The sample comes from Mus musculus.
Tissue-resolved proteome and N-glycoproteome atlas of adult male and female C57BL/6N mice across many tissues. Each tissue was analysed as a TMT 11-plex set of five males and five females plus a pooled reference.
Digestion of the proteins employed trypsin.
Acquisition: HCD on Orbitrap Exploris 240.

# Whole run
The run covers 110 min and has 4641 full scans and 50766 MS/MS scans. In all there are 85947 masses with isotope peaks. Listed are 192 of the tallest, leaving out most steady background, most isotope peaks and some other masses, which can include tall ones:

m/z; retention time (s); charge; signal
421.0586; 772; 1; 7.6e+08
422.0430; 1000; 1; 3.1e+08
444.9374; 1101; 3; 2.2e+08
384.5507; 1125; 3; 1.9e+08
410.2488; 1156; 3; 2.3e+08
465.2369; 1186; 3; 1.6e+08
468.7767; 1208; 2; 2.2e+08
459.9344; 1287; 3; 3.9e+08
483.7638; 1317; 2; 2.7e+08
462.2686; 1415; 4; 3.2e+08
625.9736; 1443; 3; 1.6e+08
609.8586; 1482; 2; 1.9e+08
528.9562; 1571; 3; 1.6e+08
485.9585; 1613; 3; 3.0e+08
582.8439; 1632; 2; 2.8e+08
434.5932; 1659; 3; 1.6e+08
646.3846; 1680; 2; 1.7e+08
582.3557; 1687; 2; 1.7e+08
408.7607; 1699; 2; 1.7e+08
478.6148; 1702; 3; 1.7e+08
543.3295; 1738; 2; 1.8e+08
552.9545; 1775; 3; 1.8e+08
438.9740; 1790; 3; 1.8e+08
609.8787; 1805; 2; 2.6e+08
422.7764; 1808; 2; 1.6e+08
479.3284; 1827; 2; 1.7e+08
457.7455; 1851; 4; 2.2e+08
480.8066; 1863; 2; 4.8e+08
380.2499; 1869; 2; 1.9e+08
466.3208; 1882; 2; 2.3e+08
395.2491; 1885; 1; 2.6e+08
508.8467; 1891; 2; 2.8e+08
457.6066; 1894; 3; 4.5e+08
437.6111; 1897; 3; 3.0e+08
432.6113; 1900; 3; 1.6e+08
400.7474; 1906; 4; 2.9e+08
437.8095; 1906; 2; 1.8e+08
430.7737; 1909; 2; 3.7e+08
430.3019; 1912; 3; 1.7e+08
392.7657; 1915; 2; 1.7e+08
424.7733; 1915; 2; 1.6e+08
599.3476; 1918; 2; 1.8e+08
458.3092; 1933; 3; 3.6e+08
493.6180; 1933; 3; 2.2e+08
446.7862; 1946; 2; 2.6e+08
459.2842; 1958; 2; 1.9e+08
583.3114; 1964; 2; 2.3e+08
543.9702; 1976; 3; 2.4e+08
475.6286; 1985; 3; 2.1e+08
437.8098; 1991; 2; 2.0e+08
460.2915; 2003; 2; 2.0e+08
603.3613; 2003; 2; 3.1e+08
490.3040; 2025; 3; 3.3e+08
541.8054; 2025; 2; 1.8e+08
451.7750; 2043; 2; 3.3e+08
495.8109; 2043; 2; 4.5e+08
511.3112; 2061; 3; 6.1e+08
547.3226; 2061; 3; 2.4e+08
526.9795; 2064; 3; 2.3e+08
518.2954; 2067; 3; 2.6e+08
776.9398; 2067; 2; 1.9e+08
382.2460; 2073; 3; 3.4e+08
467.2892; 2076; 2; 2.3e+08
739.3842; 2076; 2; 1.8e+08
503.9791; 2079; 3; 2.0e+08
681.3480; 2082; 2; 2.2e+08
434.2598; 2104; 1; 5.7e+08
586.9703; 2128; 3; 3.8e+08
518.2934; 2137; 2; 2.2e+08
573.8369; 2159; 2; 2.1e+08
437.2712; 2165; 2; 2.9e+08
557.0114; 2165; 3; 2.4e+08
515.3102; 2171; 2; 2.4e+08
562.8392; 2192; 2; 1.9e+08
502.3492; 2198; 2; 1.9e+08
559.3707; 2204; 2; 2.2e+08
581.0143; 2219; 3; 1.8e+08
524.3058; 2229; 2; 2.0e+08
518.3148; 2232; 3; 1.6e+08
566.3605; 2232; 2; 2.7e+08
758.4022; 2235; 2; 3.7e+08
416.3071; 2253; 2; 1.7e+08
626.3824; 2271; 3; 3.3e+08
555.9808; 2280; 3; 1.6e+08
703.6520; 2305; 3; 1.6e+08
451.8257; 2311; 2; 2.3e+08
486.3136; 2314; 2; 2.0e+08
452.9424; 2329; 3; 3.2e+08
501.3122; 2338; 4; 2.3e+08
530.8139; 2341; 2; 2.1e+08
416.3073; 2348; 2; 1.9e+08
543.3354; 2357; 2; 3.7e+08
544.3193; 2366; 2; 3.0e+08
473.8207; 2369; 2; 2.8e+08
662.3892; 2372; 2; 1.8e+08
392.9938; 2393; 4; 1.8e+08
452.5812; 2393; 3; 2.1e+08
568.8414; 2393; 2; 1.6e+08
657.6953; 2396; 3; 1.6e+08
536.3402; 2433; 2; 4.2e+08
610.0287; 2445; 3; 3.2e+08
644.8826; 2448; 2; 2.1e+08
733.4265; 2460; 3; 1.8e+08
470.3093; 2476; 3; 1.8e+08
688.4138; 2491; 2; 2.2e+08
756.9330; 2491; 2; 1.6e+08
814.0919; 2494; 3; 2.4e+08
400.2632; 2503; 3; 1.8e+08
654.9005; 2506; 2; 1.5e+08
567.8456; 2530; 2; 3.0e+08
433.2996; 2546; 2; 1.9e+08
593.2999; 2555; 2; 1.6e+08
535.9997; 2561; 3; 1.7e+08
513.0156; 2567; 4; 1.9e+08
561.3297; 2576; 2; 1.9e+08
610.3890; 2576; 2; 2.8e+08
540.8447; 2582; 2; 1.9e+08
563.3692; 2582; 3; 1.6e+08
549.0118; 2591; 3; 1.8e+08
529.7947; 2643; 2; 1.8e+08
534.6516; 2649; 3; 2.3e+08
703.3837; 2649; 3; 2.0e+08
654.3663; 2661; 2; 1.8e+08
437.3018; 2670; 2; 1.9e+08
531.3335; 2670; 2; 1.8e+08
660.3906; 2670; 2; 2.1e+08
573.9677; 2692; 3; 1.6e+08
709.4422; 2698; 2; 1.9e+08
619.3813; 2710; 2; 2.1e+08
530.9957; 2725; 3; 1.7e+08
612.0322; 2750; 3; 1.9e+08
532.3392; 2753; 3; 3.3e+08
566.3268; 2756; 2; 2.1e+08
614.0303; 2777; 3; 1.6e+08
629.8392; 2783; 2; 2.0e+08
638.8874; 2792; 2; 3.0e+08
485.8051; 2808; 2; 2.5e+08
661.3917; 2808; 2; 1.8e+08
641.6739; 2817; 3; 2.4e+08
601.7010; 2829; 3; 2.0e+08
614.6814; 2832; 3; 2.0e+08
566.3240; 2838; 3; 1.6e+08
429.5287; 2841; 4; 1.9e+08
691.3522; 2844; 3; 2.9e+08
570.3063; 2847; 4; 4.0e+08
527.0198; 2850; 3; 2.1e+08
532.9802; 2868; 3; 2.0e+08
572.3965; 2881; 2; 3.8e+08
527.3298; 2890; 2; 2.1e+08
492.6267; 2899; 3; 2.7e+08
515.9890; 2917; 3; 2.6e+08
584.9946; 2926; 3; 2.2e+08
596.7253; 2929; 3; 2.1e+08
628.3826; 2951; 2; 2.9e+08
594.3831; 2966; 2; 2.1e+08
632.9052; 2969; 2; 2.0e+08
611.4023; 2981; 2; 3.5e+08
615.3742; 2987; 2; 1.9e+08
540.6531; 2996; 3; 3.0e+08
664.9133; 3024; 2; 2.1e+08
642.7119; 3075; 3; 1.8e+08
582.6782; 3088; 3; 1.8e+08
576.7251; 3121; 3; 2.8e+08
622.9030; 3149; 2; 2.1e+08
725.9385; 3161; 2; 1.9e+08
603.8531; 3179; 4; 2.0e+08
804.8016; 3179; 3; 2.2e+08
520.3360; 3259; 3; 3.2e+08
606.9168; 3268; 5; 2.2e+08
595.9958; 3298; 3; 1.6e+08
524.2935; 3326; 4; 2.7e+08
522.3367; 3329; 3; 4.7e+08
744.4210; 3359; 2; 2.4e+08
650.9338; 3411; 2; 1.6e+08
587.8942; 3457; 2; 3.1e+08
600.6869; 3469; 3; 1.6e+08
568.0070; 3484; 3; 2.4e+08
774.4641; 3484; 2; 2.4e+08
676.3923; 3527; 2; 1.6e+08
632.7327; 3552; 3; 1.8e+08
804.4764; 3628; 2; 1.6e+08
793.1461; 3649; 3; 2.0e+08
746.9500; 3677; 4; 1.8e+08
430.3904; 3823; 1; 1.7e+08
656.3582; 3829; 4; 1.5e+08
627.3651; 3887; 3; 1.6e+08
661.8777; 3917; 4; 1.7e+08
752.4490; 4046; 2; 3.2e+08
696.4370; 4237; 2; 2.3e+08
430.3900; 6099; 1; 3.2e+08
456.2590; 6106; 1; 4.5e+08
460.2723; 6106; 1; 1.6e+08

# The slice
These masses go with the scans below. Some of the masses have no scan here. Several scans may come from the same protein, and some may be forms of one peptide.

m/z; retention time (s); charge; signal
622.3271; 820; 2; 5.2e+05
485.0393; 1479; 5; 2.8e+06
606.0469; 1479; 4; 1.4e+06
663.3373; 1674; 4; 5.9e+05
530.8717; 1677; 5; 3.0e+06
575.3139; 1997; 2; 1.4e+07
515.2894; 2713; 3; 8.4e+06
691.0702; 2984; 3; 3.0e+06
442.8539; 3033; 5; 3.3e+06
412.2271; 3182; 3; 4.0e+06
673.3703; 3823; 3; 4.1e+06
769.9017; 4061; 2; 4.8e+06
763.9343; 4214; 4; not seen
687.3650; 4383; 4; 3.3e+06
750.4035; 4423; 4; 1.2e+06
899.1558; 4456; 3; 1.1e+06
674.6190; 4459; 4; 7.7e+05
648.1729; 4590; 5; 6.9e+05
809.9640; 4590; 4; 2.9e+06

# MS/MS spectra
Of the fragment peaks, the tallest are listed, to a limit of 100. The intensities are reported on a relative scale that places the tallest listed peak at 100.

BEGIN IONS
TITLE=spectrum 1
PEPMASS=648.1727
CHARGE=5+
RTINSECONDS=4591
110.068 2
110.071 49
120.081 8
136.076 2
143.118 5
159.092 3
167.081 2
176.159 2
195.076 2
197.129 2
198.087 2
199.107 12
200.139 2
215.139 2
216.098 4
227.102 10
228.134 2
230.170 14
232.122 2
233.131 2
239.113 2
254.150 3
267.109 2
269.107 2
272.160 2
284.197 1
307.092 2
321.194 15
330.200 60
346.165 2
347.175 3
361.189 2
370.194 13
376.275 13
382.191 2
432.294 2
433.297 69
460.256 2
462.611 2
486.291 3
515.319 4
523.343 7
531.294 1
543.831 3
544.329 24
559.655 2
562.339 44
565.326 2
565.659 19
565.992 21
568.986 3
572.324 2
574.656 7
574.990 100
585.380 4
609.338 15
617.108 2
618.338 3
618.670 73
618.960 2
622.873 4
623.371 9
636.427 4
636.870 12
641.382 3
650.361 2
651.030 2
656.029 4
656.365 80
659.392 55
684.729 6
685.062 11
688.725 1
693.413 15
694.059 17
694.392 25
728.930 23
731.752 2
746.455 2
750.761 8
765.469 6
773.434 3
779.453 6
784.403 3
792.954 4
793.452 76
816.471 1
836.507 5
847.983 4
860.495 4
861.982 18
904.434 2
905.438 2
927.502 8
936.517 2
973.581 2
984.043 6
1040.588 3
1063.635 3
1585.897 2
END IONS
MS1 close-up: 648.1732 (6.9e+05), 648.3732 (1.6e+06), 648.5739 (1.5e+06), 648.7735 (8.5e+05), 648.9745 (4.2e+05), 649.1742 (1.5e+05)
Assignment: [TMT6plex]-LAK[TMT6plex]EEGWLAEHMLILGITNPEGK[TMT6plex] (confidence 0.99)
From: Phosphoenolpyruvate carboxykinase, cytosolic [GTP] (Pck1, Q9Z2V4)
Ion assignments:
immonium H 110.071
immonium W 159.092
int. IT-H2O 197.129
int. TN-H2O 198.087
int. PE-CO 199.107
int. IT 215.139
int. TN 216.098
int. PE 227.102
tag ion 230.170
int. EH-CO 239.113
int. GIT-H2O 254.150
int. EH 267.109
int. HM 269.107
int. GIT 272.160
int. ILG 284.197
y4-H2O++ 321.194
y4++ 330.200
y1+ 376.275
int. HML 382.191
y2+ 433.297
b5++ 515.319
b6++ 543.831
y3-H2O+ 544.329
y3+ 562.339
b11+++ 574.990
b12+++ 618.670
b7++ 636.870
y4-H2O+ 641.382
b13+++ 656.365
y4+ 659.392
b8++ 693.413
b14+++ 694.059
b14+++ 13C 694.392
b9++ 728.930
b15+++ 731.752
b16+++ 750.761
y5+ 773.434
b10++ 793.452
b11++ 861.982
b12++ 927.502
b13++ 984.043
b14++ 1040.588
b10+ 1585.897

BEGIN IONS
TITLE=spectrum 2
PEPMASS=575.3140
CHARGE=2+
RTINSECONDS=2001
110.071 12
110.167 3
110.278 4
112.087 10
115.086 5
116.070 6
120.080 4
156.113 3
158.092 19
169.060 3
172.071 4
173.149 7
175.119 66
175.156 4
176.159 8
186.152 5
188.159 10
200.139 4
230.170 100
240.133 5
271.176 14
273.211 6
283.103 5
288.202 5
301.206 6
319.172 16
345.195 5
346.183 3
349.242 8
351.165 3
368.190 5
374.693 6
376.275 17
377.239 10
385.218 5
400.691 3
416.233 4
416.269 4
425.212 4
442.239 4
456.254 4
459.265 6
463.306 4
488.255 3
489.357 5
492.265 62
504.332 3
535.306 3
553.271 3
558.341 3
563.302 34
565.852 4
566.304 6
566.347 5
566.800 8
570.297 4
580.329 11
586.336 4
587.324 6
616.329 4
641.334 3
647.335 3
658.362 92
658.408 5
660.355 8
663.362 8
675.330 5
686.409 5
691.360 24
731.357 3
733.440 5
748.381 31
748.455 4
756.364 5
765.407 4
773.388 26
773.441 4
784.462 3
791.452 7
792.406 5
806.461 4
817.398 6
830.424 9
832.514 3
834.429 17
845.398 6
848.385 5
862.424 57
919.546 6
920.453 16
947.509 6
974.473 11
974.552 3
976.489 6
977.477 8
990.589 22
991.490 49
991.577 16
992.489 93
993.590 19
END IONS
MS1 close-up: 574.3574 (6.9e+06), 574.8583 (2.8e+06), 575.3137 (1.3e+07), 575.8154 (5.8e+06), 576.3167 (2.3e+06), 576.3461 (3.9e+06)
Assignment: [TMT6plex]-FDAQGNLR (confidence 0.99)
From: Phosphoenolpyruvate carboxykinase, cytosolic [GTP] (Pck1, Q9Z2V4)
Ion assignments:
immonium R-NH3 112.087
immonium F 120.080
y1-NH3+ 158.092
int. GN 172.071
y1+ 175.119
tag ion 230.170
y2-NH3+ 271.176
y2+ 288.202
a1+ 349.242
b1+ 377.239
y3-NH3+ 385.218
y4-NH3+ 442.239
y4+ 459.265
b2+ 492.265
a3+ 535.306
b3+ 563.302
p-H2O++ 566.304
p-NH3++ 566.800
y5-NH3+ 570.297
y5+ 587.324
y6-NH3+ 641.334
y6+ 658.362
a4+ 663.362
b4+ 691.360
b5-NH3+ 731.357
b5+ 748.381
y7-NH3+ 756.364
y7+ 773.388
a6+ 834.429
b6-NH3+ 845.398
b6+ 862.424

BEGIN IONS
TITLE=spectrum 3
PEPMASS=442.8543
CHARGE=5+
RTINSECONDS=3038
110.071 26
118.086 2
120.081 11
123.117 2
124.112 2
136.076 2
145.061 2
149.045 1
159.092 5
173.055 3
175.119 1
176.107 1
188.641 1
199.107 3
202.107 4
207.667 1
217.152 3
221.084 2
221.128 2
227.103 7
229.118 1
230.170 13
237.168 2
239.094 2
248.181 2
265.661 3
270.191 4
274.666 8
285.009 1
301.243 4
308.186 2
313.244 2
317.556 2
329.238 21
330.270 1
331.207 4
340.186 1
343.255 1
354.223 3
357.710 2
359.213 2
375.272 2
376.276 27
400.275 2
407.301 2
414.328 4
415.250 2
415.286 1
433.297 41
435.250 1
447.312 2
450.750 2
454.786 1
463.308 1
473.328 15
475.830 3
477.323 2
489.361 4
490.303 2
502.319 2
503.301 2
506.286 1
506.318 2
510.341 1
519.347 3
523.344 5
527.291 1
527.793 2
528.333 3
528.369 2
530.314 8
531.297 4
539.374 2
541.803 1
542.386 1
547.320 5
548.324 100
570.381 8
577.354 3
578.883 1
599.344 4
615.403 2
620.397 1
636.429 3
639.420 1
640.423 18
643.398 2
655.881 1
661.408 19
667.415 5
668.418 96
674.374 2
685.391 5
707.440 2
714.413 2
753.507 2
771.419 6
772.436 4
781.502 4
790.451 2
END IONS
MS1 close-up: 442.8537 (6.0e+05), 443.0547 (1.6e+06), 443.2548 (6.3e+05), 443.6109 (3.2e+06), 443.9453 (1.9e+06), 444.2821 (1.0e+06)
Assignment: [TMT6plex]-YLAHWLSMAHRPAAK[TMT6plex] (confidence 0.90)
From: Phosphoenolpyruvate carboxykinase, cytosolic [GTP] (Pck1, Q9Z2V4)
Ion assignments:
immonium H 110.071
immonium Y 136.076
immonium W 159.092
y1++ 188.641
tag ion 230.170
b4++ 357.710
y1+ 376.276
y2+ 447.312
b5++ 450.750
y6++ 454.786
y7++ 490.303
b2+ 506.318
b7-H2O++ 541.803
b3+ 577.354
y9++ 599.344
y4+ 615.403
y10++ 655.881
b4+ 714.413

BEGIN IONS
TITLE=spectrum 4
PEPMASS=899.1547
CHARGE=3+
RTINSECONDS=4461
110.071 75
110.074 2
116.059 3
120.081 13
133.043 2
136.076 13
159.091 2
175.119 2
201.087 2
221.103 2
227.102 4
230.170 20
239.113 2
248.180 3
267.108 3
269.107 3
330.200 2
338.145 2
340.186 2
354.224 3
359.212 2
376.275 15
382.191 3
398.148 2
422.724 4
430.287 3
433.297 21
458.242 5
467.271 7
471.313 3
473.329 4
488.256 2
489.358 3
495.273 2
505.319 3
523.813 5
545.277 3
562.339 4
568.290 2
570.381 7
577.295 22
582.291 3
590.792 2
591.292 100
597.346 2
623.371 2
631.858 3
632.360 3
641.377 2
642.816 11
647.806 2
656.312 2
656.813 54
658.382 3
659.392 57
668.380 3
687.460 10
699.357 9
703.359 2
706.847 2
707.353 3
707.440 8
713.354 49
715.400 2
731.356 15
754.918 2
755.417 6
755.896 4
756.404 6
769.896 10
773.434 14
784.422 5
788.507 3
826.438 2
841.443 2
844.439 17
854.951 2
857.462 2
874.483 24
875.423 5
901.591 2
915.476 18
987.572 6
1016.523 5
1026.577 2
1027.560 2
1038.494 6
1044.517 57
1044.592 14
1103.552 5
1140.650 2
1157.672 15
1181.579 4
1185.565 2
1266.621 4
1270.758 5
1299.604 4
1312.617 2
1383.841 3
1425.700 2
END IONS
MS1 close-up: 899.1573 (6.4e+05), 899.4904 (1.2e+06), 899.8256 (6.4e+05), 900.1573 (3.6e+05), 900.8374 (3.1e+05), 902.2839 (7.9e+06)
Relative to scan 1, this peptide measures about 541.38 Da lighter. The peaks in common include scan 1's y1+, y2+, y3+, y4+, y4++ and y5+. Moved by the same mass, divided by the ion's charge: that scan's b10+ to 1044.517 (b7+ here), b11++ to 591.292 (b8++ here), b12++ to 656.813 (b9++ here), b13++ to 713.354 (b10++ here), b14++ to 769.896 (b11++ here).
Assignment: [TMT6plex]-EEGWLAEHMLILGITNPEGK[TMT6plex] (confidence 0.99)
From: Phosphoenolpyruvate carboxykinase, cytosolic [GTP] (Pck1, Q9Z2V4)
Ion assignments:
immonium H 110.071
immonium W 159.091
int. AE 201.087
int. PE 227.102
tag ion 230.170
int. EH-CO 239.113
int. EH 267.108
int. HM 269.107
y4++ 330.200
int. AEH 338.145
b1+ 359.212
y1+ 376.275
int. HML 382.191
int. EHM 398.148
y2+ 433.297
b2+ 488.256
int. HMLI 495.273
b3+ 545.277
y3+ 562.339
b8-H2O++ 582.291
b8++ 591.292
y4-H2O+ 641.377
b9-H2O++ 647.806
b9++ 656.813
y4+ 659.392
a4+ 703.359
b10++ 713.354
b4+ 731.356
y5-H2O+ 755.417
y5-NH3+ 756.404
b11++ 769.896
y5+ 773.434
b12++ 826.438
b5+ 844.439
b13++ 854.951
y6-NH3+ 857.462
y6+ 874.483
b6+ 915.476
y7+ 987.572
a7+ 1016.523
y8-H2O+ 1026.577
y8-NH3+ 1027.560
b7+ 1044.517
y8+ 1044.592
y9-NH3+ 1140.650
y9+ 1157.672
b8+ 1181.579
y10+ 1270.758
b9+ 1312.617
y11+ 1383.841
b10+ 1425.700

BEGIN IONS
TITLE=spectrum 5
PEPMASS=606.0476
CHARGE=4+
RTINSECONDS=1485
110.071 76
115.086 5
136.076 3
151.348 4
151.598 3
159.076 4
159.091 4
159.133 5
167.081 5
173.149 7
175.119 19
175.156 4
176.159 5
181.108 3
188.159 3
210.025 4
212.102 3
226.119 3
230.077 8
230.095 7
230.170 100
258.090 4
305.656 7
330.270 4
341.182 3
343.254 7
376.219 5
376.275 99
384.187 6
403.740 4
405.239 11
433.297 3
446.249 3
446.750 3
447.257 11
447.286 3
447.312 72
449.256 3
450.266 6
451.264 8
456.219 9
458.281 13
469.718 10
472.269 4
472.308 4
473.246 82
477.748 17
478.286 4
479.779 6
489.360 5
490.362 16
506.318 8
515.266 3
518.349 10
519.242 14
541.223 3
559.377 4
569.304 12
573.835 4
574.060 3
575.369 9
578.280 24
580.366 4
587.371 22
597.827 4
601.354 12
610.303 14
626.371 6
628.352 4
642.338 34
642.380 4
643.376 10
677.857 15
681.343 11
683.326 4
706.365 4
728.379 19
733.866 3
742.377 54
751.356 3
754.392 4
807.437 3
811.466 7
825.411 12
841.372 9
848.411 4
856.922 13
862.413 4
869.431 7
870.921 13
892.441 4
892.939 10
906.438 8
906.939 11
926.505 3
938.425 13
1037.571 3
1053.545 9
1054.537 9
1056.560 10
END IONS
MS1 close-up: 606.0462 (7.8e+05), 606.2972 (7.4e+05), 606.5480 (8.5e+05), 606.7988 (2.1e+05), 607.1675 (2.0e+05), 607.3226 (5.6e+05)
Assignment: NK[TMT6plex]EWRPQDAEPC[Carbamidomethyl]AHPNSR (confidence 0.99)
From: Phosphoenolpyruvate carboxykinase, cytosolic [GTP] (Pck1, Q9Z2V4)
Ion assignments:
immonium H 110.071
immonium W 159.091
y1+ 175.119
tag ion 230.170
y5++ 305.656
y4-NH3+ 456.219
y8++ 469.718
b5++ 472.269
b2+ 472.308
y4+ 473.246
int. PQDAE 541.223
b3+ 601.354
y5+ 610.303
b8++ 642.338
b9++ 677.857
y6+ 681.343
b10-NH3++ 733.866
b10++ 742.377
y7+ 841.372
b12-NH3++ 862.413
b12++ 870.921
b13++ 906.438
b13++ 13C 906.939
b5-NH3+ 926.505
y8+ 938.425

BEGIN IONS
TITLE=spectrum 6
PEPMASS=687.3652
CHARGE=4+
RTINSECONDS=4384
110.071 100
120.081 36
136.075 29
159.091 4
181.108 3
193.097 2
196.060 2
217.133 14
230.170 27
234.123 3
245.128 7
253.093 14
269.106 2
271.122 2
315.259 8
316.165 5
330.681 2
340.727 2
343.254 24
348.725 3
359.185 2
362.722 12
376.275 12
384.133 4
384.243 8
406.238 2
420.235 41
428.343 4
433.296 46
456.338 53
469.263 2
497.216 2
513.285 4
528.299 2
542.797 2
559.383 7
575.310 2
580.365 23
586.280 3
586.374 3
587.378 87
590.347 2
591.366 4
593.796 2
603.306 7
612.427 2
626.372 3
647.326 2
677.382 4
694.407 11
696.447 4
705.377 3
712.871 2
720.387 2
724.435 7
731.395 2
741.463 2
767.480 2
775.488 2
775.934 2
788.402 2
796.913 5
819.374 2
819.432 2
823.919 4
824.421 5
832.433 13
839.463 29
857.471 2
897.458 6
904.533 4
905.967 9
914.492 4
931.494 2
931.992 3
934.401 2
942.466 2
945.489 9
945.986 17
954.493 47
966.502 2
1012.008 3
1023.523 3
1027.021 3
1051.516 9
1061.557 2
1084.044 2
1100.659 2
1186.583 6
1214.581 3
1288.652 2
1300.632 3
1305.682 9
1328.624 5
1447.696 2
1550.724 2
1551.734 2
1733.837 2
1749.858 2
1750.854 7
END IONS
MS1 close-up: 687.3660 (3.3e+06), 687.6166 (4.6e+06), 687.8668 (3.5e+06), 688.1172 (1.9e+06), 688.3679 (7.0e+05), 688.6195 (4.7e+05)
Assignment: [TMT6plex]-IIMHDPFAMRPFFGYNFGK[TMT6plex] (confidence 0.99)
From: Phosphoenolpyruvate carboxykinase, cytosolic [GTP] (Pck1, Q9Z2V4)
Ion assignments:
immonium H 110.071
immonium F 120.081
immonium Y 136.075
int. PF-CO 217.133
tag ion 230.170
int. PF 245.128
int. HD 253.093
int. MH 269.106
a1+ 315.259
int. PFA 316.165
b1+ 343.254
int. AMR 359.185
b4++ 362.722
y1+ 376.275
int. MHD 384.133
b5++ 420.235
a2+ 428.343
y2+ 433.296
b2+ 456.338
int. IMHD 497.216
a3+ 559.383
y3+ 580.365
b3+ 587.378
int. PFAMR 603.306
y4-NH3+ 677.382
y4+ 694.407
b10-NH3++ 712.871
b4+ 724.435
y10++ 731.395
y11-NH3++ 788.402
y11++ 796.913
y12-NH3++ 823.919
y12-NH3++ 13C 824.421
y12++ 832.433
b5+ 839.463
y5+ 857.471
y6-NH3+ 897.458
y13++ 905.967
y6+ 914.492
b14++ 945.489
y14-NH3++ 945.986
y14++ 954.493
y15++ 1012.008
b15++ 1027.021
y7+ 1061.557
b16++ 1084.044
y9-NH3+ 1288.652
y9+ 1305.682

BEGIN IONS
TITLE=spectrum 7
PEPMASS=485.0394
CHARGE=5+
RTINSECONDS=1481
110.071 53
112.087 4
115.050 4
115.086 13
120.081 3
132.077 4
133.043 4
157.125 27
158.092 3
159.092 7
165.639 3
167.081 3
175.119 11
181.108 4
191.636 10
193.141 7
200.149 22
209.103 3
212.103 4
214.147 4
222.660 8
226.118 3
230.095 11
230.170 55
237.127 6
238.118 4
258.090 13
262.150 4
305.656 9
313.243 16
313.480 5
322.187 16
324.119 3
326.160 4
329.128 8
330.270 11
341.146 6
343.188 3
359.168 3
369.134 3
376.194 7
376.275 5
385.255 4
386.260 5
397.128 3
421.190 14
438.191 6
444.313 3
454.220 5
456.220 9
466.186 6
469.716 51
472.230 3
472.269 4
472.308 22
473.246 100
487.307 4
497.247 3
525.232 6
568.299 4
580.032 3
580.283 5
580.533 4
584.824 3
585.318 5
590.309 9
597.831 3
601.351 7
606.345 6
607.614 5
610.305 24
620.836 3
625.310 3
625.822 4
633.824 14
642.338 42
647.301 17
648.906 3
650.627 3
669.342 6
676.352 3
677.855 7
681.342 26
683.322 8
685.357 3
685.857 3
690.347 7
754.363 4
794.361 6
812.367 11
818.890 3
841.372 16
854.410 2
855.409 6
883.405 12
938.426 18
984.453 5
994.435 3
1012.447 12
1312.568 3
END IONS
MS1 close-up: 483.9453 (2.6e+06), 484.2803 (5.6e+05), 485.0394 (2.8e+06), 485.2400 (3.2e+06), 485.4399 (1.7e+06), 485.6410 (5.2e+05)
The same neutral mass as scan 5, in a different charge state and at about the same time. Shared peaks include scan 5's y1+, y4+, y5+, y5++, y6+, y7+, y8+ and y8++.
Assignment: NK[TMT6plex]EWRPQDAEPC[Carbamidomethyl]AHPNSR (confidence 0.99)
From: Phosphoenolpyruvate carboxykinase, cytosolic [GTP] (Pck1, Q9Z2V4)
Ion assignments:
immonium H 110.071
immonium R-NH3 112.087
immonium C(cam) 133.043
y1-NH3+ 158.092
immonium W 159.092
y1+ 175.119
int. AH-CO 181.108
int. AH 209.103
int. PN 212.103
int. PQ 226.118
int. PC[Carbamidomethyl]-CO 230.095
tag ion 230.170
y4++ 237.127
int. PC[Carbamidomethyl] 258.090
y2+ 262.150
y5++ 305.656
y8+++ 313.480
int. PC[Carbamidomethyl]A 329.128
int. PQD 341.146
int. WR 343.188
y3-NH3+ 359.168
int. C[Carbamidomethyl]AH 369.134
y3+ 376.194
y7++ 421.190
a2+ 444.313
int. EWR-H2O 454.220
y4-NH3+ 456.220
int. PC[Carbamidomethyl]AH 466.186
y8++ 469.716
int. EWR 472.230
b5++ 472.269
b2+ 472.308
y4+ 473.246
int. K[TMT6plex]E 487.307
int. RPQD 497.247
y9-H2O++ 525.232
int. WRPQ 568.299
b7++ 584.824
b3+ 601.351
y15+++ 607.614
y5+ 610.305
b8-NH3++ 633.824
b8++ 642.338
y16+++ 650.627
b9-NH3++ 669.342
b9++ 677.855
y6+ 681.342
y7+ 841.372
y8+ 938.426

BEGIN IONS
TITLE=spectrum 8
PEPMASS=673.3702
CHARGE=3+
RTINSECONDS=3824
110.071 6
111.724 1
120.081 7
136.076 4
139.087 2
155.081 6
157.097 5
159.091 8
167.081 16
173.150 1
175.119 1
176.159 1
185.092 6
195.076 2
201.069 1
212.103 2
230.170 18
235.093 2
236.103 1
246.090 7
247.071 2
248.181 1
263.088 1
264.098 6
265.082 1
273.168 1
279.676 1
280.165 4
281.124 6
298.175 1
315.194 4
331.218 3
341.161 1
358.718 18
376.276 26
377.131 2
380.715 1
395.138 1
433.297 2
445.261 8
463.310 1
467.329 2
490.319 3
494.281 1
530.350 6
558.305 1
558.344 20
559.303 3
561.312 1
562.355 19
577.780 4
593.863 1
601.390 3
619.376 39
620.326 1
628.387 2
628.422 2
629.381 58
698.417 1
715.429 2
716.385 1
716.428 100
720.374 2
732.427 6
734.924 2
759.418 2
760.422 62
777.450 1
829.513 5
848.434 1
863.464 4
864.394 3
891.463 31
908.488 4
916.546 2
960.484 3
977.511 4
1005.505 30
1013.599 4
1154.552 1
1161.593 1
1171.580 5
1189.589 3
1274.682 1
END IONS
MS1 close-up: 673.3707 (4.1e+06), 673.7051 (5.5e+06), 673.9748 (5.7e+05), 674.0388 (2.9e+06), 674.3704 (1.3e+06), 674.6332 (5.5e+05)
Assignment: [TMT6plex]-TNLAMMNPSLPGWK[TMT6plex] (confidence 0.99)
From: Phosphoenolpyruvate carboxykinase, cytosolic [GTP] (Pck1, Q9Z2V4)
Ion assignments:
int. PG 155.081
int. PS-CO 157.097
immonium W 159.091
int. PS-H2O 167.081
int. PS 185.092
int. NP 212.103
tag ion 230.170
int. MM-CO 235.093
int. MN 246.090
int. MM 263.088
y2-NH3++ 273.168
int. PSL-H2O 280.165
int. PSL 298.175
b1+ 331.218
int. PGW 341.161
y4++ 358.718
y1+ 376.276
int. MMN 377.131
b2+ 445.261
a3+ 530.350
b3+ 558.344
y2+ 562.355
a4+ 601.390
y3+ 619.376
b4+ 629.381
y4-H2O+ 698.417
y4+ 716.428
a5+ 732.427
b5+ 760.422
y5+ 829.513
a6+ 863.464
b6+ 891.463
y6+ 916.546
a7+ 977.511
b7+ 1005.505
y7+ 1013.599
a9+ 1161.593
b9-H2O+ 1171.580
b9+ 1189.589

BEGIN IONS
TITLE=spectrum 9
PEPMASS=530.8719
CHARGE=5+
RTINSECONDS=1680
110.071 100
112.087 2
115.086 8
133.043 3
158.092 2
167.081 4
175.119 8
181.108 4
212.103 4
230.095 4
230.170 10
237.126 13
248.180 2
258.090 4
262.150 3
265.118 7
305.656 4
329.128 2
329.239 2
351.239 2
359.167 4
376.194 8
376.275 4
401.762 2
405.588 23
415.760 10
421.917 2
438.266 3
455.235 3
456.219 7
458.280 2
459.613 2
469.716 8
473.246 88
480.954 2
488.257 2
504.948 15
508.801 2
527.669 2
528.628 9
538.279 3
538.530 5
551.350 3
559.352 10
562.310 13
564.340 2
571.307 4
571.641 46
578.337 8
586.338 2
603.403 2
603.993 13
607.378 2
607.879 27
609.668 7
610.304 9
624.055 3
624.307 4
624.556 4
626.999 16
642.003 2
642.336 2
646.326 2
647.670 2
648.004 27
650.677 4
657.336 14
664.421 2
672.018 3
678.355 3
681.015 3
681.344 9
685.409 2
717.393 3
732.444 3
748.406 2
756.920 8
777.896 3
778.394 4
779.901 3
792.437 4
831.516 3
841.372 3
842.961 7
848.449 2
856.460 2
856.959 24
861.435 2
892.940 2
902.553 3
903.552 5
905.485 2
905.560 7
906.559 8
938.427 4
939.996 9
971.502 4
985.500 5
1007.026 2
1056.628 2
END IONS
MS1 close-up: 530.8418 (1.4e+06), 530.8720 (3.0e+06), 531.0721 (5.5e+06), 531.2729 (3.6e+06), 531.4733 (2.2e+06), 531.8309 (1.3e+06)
Against scan 5, the neutral mass is about 229.16 Da heavier. The peaks in common include that scan's y1+, y4+, y5+, y5++, y6+, y7+, y8+ and y8++. Moved by the same mass, divided by the ion's charge: scan 5's b8++ to 756.920, b9++ to 792.437, b10++ to 856.959, b12++ to 985.500.
Assignment: [TMT6plex]-NK[TMT6plex]EWRPQDAEPC[Carbamidomethyl]AHPNSR (confidence 0.99)
From: Phosphoenolpyruvate carboxykinase, cytosolic [GTP] (Pck1, Q9Z2V4)
Ion assignments:
immonium H 110.071
immonium R-NH3 112.087
immonium C(cam) 133.043
y1-NH3+ 158.092
y1+ 175.119
int. PN 212.103
int. PC[Carbamidomethyl]-CO 230.095
tag ion 230.170
y4++ 237.126
int. PC[Carbamidomethyl] 258.090
y2+ 262.150
y5++ 305.656
int. PC[Carbamidomethyl]A 329.128
b2++ 351.239
y3-NH3+ 359.167
y3+ 376.194
b3++ 415.760
y4-H2O+ 455.235
y4-NH3+ 456.219
y8++ 469.716
y4+ 473.246
b8+++ 504.948
b4++ 508.801
b9+++ 528.628
b10+++ 571.641
b5-NH3++ 578.337
b11+++ 603.993
y5+ 610.304
b12+++ 657.336
b13+++ 681.015
y6+ 681.344
b8-NH3++ 748.406
b8++ 756.920
b9++ 792.437
y7+ 841.372
b10-NH3++ 848.449
b10++ 856.959
b11++ 905.485
y8+ 938.427
b12++ 985.500

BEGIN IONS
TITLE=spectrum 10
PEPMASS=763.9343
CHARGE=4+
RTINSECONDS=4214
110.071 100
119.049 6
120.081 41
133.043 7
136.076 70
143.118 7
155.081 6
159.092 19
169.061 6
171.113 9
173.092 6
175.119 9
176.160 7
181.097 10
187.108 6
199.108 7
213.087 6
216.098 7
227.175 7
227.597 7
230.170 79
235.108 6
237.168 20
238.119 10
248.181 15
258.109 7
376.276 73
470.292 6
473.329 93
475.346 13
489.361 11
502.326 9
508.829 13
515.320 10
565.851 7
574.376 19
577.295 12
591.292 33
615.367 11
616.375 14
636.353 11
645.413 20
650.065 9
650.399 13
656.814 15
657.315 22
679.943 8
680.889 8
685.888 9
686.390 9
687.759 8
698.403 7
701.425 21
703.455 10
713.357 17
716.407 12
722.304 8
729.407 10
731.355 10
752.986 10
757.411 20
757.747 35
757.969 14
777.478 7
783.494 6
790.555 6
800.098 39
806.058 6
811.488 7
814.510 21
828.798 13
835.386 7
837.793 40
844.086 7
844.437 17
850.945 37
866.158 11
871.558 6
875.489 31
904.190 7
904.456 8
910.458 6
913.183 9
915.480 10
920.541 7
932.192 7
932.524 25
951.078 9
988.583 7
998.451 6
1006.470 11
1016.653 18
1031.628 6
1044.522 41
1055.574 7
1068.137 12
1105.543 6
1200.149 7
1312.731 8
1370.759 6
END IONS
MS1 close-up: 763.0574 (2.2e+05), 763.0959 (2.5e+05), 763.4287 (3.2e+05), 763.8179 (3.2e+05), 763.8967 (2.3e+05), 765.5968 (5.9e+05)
Against scan 4, the neutral mass is about 357.27 Da heavier. Recurring here: scan 4's b4+, b5+, b6+, b7+, b8++, b9++, b10++ and y1+. Moved by the same mass, divided by the ion's charge: that scan's y2+ to 790.555 (y3+ here), y4+ to 1016.653 (y5+ here), y4++ to 508.829 (y5++ here).
Assignment: [TMT6plex]-EEGWLAEHMLILGITNPEGK[TMT6plex]K[TMT6plex] (confidence 0.99)
From: Phosphoenolpyruvate carboxykinase, cytosolic [GTP] (Pck1, Q9Z2V4)
Ion assignments:
immonium H 110.071
immonium W 159.092
tag ion 230.170
y1+ 376.276
y5++ 508.829
y6++ 565.851
b8++ 591.292
y7++ 616.375
b9++ 656.814
b9++ 13C 657.315
y9++ 701.425
b10++ 713.357
b4+ 731.355
y10++ 757.969
y3+ 790.555
y11++ 814.510
b5+ 844.437
b6+ 915.480
y5+ 1016.653
b7+ 1044.522

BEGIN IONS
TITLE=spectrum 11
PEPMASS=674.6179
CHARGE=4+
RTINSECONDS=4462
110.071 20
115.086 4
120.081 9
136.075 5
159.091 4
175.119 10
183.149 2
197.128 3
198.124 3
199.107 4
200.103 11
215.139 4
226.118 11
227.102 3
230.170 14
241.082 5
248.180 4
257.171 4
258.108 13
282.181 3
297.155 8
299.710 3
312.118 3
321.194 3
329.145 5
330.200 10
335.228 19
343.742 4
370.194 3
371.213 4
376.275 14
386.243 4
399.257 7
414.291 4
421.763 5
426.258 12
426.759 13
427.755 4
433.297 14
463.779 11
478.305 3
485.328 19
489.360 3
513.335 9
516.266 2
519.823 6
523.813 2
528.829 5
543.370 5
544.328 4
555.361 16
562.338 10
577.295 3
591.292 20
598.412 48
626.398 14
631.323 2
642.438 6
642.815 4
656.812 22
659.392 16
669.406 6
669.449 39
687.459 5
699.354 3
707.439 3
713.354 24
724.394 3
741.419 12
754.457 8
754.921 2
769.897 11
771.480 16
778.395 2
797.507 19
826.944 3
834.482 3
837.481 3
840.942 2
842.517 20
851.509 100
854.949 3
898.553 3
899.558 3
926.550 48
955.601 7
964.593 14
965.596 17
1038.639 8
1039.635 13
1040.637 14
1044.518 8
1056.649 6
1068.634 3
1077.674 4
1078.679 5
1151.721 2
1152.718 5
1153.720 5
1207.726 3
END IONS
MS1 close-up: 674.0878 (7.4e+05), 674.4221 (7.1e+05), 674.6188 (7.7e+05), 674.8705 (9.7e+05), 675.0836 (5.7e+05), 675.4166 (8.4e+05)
Same neutral mass as scan 4, at another charge and at about the same time. The peaks in common include that scan's b10++, b11++, b13++, y1+, y2+, y3+, y4+ and y4++.
Assignment: [TMT6plex]-EEGWLAEHMLILGITNPEGK[TMT6plex] (confidence 0.99)
From: Phosphoenolpyruvate carboxykinase, cytosolic [GTP] (Pck1, Q9Z2V4)
Ion assignments:
immonium H 110.071
immonium W 159.091
tag ion 230.170
y4-H2O++ 321.194
y4++ 330.200
y1+ 376.275
y2+ 433.297
y3-H2O+ 544.328
y3+ 562.338
b8++ 591.292
b9++ 656.812
y4+ 659.392
b10++ 713.354
b11++ 769.897
b13++ 854.949
b7+ 1044.518
Another precursor seems to contribute: [TMT6plex]-ITVVEALTLLNNHK[TMT6plex] (3+, m/z 675.08): y2+ 513.335, b3+ 543.370, b4+ 642.438, y4+ 741.419, b5+ 771.480, b6+ 842.517, b7+ 955.601, b8+ 1056.649, y7+ 1068.634

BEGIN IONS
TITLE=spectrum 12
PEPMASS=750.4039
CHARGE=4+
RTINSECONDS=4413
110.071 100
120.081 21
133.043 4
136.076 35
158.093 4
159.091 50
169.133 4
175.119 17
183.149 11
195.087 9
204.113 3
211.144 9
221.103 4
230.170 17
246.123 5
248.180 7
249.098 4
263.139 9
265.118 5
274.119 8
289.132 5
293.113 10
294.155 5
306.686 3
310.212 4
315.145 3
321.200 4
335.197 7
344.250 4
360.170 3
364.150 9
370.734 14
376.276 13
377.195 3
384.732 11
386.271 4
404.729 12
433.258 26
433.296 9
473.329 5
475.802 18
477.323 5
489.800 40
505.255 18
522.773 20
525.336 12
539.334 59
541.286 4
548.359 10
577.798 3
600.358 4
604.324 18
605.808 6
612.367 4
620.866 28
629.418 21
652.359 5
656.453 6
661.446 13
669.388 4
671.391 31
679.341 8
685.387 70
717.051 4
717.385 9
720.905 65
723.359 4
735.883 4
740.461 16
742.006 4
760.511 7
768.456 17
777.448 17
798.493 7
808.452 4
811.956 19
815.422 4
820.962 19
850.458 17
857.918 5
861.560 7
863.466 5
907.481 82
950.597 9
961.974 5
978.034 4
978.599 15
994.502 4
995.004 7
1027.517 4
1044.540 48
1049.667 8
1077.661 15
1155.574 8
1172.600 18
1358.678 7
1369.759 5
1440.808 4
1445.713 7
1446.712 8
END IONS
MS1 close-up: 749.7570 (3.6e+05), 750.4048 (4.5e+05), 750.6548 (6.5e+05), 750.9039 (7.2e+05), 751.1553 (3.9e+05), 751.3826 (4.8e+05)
Assignment: [TMT6plex]-RPEGVPLVYEALSWQHGVFVGAAMR (confidence 0.99)
From: Phosphoenolpyruvate carboxykinase, cytosolic [GTP] (Pck1, Q9Z2V4)
Ion assignments:
immonium H 110.071
immonium F 120.081
immonium Y 136.076
y1-NH3+ 158.093
immonium W 159.091
y1+ 175.119
int. PL-CO 183.149
int. HG 195.087
int. PL 211.144
tag ion 230.170
int. SW-CO 246.123
int. VY 263.139
int. YE-CO 265.118
int. SW 274.119
y2-NH3+ 289.132
int. YE 293.113
y6-NH3++ 294.155
b3++ 306.686
int. VPL 310.212
int. WQ 315.145
b4++ 335.197
y3-NH3+ 360.170
int. YEA 364.150
y3+ 377.195
b5++ 384.732
b1+ 386.271
b6++ 433.258
b7++ 489.800
y5+ 505.255
y10++ 522.773
b8++ 539.334
y6+ 604.324
b3+ 612.367
b9++ 620.866
b4-NH3+ 652.359
b4+ 669.388
b10++ 685.387
b17+++ 717.051
b17+++ 13C 717.385
b11++ 720.905
y13++ 723.359
a5+ 740.461
b5+ 768.456
b12++ 777.448
b13-H2O++ 811.956
y15++ 815.422
b13++ 820.962
y8+ 850.458
y9+ 907.481
a7+ 950.597
b15++ 978.034
b7+ 978.599
y10-NH3+ 1027.517
y10+ 1044.540
a8+ 1049.667
b8+ 1077.661
y11-NH3+ 1155.574
y11+ 1172.600
y12+ 1358.678
b10+ 1369.759
b11+ 1440.808
y13+ 1445.713
y13+ 13C 1446.712

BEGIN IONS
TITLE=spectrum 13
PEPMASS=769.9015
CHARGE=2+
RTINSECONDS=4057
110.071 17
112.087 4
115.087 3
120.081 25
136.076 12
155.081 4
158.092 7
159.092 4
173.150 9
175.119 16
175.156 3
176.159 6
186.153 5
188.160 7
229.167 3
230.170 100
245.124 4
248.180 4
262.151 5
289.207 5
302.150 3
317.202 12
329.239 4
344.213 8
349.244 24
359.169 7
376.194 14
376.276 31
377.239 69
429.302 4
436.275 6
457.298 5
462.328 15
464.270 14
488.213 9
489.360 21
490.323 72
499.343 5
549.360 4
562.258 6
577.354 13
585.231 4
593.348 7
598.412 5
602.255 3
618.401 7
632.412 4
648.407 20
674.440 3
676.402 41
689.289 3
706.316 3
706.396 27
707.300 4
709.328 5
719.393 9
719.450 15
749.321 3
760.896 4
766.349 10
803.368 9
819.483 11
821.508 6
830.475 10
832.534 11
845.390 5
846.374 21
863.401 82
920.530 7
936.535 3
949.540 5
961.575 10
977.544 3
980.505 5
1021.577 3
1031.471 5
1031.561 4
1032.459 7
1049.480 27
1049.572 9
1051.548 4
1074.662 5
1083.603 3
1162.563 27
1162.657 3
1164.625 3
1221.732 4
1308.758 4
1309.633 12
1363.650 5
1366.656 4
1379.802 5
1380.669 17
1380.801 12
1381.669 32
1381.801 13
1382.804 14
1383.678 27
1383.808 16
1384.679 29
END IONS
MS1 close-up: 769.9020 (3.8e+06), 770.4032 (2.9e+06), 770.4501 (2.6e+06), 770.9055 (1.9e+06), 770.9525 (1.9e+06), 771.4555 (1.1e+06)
Assignment: [TMT6plex]-FLWPGFGENSR (confidence 0.99)
From: Phosphoenolpyruvate carboxykinase, cytosolic [GTP] (Pck1, Q9Z2V4)
Ion assignments:
immonium R-NH3 112.087
immonium F 120.081
int. PG 155.081
y1-NH3+ 158.092
immonium W 159.092
y1+ 175.119
tag ion 230.170
y2-NH3+ 245.124
y2+ 262.151
int. PGF 302.150
a1+ 349.244
y3-NH3+ 359.169
y3+ 376.194
b1+ 377.239
a2+ 462.328
y4-NH3+ 488.213
b2+ 490.323
y5+ 562.258
int. PGFGEN 602.255
a3+ 648.407
b3+ 676.402
y6+ 709.328
y7-NH3+ 749.321
p-H2O++ 760.896
y7+ 766.349
b5+ 830.475
y8-H2O+ 845.390
y8-NH3+ 846.374
y8+ 863.401
b6+ 977.544
y9-H2O+ 1031.471
y9-NH3+ 1032.459
y9+ 1049.480
y10+ 1162.563
Another precursor seems to contribute: [TMT6plex]-SFLELTELK[TMT6plex] (2+, m/z 769.47): y1+ 376.276, b2+ 464.270, y2+ 489.360, b3+ 577.354, y3+ 618.401, b4+ 706.396, y4+ 719.450, b5+ 819.483, y5+ 832.534, b6+ 920.530, y6+ 961.575, b7+ 1049.572, y7+ 1074.662, b8+ 1162.657, y8+ 1221.732

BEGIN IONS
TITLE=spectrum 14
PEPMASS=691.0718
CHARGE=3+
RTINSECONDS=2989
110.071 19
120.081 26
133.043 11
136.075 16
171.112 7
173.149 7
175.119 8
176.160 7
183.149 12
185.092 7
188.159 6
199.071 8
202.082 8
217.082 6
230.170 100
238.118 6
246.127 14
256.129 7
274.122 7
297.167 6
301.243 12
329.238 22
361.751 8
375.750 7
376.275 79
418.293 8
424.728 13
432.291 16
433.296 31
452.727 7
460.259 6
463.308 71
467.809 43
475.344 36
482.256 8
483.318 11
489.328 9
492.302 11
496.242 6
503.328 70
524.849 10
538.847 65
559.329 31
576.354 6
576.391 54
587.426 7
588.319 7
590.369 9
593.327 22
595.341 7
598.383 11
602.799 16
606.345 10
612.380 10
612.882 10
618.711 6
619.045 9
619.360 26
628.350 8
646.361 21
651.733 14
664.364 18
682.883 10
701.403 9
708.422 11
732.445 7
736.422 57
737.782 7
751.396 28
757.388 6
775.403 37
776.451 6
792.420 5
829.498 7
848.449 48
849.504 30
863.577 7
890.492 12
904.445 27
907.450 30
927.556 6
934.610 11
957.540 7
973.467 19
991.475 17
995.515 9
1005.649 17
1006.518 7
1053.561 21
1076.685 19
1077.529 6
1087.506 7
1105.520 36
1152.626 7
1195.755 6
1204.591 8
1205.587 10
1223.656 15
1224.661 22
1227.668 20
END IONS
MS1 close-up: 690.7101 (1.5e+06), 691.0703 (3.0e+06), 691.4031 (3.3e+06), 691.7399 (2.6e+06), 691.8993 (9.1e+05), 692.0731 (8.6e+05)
Assignment: [TMT6plex]-K[TMT6plex]YLAAAFPSAC[Carbamidomethyl]GK[TMT6plex] (confidence 0.99)
From: Phosphoenolpyruvate carboxykinase, cytosolic [GTP] (Pck1, Q9Z2V4)
Ion assignments:
immonium F 120.081
immonium C(cam) 133.043
immonium Y 136.075
tag ion 230.170
int. PSA-H2O 238.118
int. PSA 256.129
y3++ 297.167
b2++ 375.750
y1+ 376.275
y6++ 424.728
b3++ 432.291
y2+ 433.296
b4++ 467.809
b5++ 503.328
b6++ 538.847
b1+ 587.426
y3+ 593.327
b7++ 612.380
b7++ 13C 612.882
y4+ 664.364
y5+ 751.396
y6+ 848.449
b3+ 863.577
b4+ 934.610
y7+ 995.515
b5+ 1005.649
b6+ 1076.685

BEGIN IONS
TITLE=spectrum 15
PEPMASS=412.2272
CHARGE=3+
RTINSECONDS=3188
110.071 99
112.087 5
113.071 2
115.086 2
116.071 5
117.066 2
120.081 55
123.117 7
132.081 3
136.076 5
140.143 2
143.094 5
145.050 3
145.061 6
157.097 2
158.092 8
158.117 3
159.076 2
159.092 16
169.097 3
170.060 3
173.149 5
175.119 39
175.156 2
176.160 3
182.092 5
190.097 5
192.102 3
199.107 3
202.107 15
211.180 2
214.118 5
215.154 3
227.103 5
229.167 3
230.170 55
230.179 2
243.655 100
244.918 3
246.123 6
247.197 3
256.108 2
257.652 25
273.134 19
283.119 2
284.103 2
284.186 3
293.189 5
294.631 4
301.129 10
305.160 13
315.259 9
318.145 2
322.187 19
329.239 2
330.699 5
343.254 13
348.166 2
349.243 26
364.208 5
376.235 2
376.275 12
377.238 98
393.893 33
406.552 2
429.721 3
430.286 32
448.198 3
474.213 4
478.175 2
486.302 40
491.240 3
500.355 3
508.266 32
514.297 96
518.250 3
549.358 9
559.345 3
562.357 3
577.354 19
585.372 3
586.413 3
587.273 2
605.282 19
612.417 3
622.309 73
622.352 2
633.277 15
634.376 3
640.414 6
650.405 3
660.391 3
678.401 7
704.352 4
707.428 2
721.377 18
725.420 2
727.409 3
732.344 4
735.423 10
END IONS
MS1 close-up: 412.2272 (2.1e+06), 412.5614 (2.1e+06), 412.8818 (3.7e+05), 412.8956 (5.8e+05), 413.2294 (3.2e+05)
Assignment: [TMT6plex]-FHVNWFR (confidence 0.99)
From: Phosphoenolpyruvate carboxykinase, cytosolic [GTP] (Pck1, Q9Z2V4) (or a close relative)
Ion assignments:
immonium H 110.071
immonium R-NH3 112.087
immonium F 120.081
y1-NH3+ 158.092
immonium W 159.092
y1+ 175.119
int. VN 214.118
tag ion 230.170
y3-NH3++ 246.123
b2++ 257.652
int. NW-CO 273.134
int. NW 301.129
y2-NH3+ 305.160
y2+ 322.187
a1+ 349.243
b4++ 364.208
b1+ 377.238
p-NH3+++ 406.552
y6++ 429.721
int. NWF 448.198
a2+ 486.302
y3-NH3+ 491.240
y3+ 508.266
b2+ 514.297
a3+ 585.372
y4-NH3+ 605.282
y4+ 622.309
y5-NH3+ 704.352
y5+ 721.377
b4+ 727.409

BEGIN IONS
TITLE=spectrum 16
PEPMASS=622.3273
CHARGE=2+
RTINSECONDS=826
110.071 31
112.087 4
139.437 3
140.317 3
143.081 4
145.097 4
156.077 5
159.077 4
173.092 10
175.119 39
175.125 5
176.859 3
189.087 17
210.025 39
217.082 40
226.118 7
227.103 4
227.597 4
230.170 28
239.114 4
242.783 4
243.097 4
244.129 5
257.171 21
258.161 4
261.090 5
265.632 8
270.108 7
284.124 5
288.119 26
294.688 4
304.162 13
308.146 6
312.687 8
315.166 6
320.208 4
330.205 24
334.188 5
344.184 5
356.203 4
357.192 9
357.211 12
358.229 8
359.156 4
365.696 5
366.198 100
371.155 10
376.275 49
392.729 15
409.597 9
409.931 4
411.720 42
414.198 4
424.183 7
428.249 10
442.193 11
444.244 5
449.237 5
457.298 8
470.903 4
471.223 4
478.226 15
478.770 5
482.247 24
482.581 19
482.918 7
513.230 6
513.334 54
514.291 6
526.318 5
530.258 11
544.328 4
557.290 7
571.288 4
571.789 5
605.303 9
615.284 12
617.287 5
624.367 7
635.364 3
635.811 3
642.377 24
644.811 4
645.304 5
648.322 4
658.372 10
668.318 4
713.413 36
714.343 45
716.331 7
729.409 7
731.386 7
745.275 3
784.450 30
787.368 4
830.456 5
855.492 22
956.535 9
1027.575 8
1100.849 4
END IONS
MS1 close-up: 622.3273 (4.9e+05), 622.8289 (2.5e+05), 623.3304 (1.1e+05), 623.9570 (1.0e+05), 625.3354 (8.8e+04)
Assignment: SEATAAAEHK[TMT6plex] (confidence 0.99)
From: Phosphoenolpyruvate carboxykinase, cytosolic [GTP] (Pck1, Q9Z2V4)
Ion assignments:
immonium H 110.071
a2+ 189.087
b2+ 217.082
int. ATA-H2O 226.118
tag ion 230.170
int. ATA 244.129
b3-H2O+ 270.108
b3+ 288.119
int. ATAA 315.166
b4-H2O+ 371.155
y1+ 376.275
y5++ 392.729
y6++ 428.249
b5-H2O+ 442.193
y7++ 478.770
b6-H2O+ 513.230
y2+ 513.334
y8++ 514.291
y3-H2O+ 624.367
y3+ 642.377
y4+ 713.413
y5+ 784.450
y6+ 855.492
y7+ 956.535
y8+ 1027.575

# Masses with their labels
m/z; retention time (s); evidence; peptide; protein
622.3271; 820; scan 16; SEATAAAEHK[TMT6plex]; Pck1
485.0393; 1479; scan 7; NK[TMT6plex]EWRPQDAEPC[Carbamidomethyl]AHPNSR; Pck1
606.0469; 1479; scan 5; NK[TMT6plex]EWRPQDAEPC[Carbamidomethyl]AHPNSR; Pck1
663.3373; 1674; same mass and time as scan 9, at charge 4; [TMT6plex]-NK[TMT6plex]EWRPQDAEPC[Carbamidomethyl]AHPNSR; Pck1
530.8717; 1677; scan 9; [TMT6plex]-NK[TMT6plex]EWRPQDAEPC[Carbamidomethyl]AHPNSR; Pck1
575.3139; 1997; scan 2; [TMT6plex]-FDAQGNLR; Pck1
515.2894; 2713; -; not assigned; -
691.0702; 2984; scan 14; [TMT6plex]-K[TMT6plex]YLAAAFPSAC[Carbamidomethyl]GK[TMT6plex]; Pck1
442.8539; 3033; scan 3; [TMT6plex]-YLAHWLSMAHRPAAK[TMT6plex]; Pck1
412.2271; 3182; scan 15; [TMT6plex]-FHVNWFR; Pck1 (or a close relative)
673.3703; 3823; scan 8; [TMT6plex]-TNLAMMNPSLPGWK[TMT6plex]; Pck1
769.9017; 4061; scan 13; [TMT6plex]-FLWPGFGENSR; Pck1
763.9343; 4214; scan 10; [TMT6plex]-EEGWLAEHMLILGITNPEGK[TMT6plex]K[TMT6plex]; Pck1
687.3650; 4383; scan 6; [TMT6plex]-IIMHDPFAMRPFFGYNFGK[TMT6plex]; Pck1
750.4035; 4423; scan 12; [TMT6plex]-RPEGVPLVYEALSWQHGVFVGAAMR; Pck1
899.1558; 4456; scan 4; [TMT6plex]-EEGWLAEHMLILGITNPEGK[TMT6plex]; Pck1
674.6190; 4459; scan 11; [TMT6plex]-EEGWLAEHMLILGITNPEGK[TMT6plex]; Pck1
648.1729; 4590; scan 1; [TMT6plex]-LAK[TMT6plex]EEGWLAEHMLILGITNPEGK[TMT6plex]; Pck1
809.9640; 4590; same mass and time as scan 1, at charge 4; [TMT6plex]-LAK[TMT6plex]EEGWLAEHMLILGITNPEGK[TMT6plex]; Pck1

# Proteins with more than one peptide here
- Scans 1, 2, 3, 4, 5, 6, 7, 8, 9, 10, 11, 12, 13, 14, 15 and 16: 13 peptides of Phosphoenolpyruvate carboxykinase, cytosolic [GTP] (Pck1, Q9Z2V4). These scans cover residues 254-304, 317-324, 388-405, 437-471, 474-507, 512-518 and 525-535 of its 622 residues. 1 of the peptides could also come from a close relative.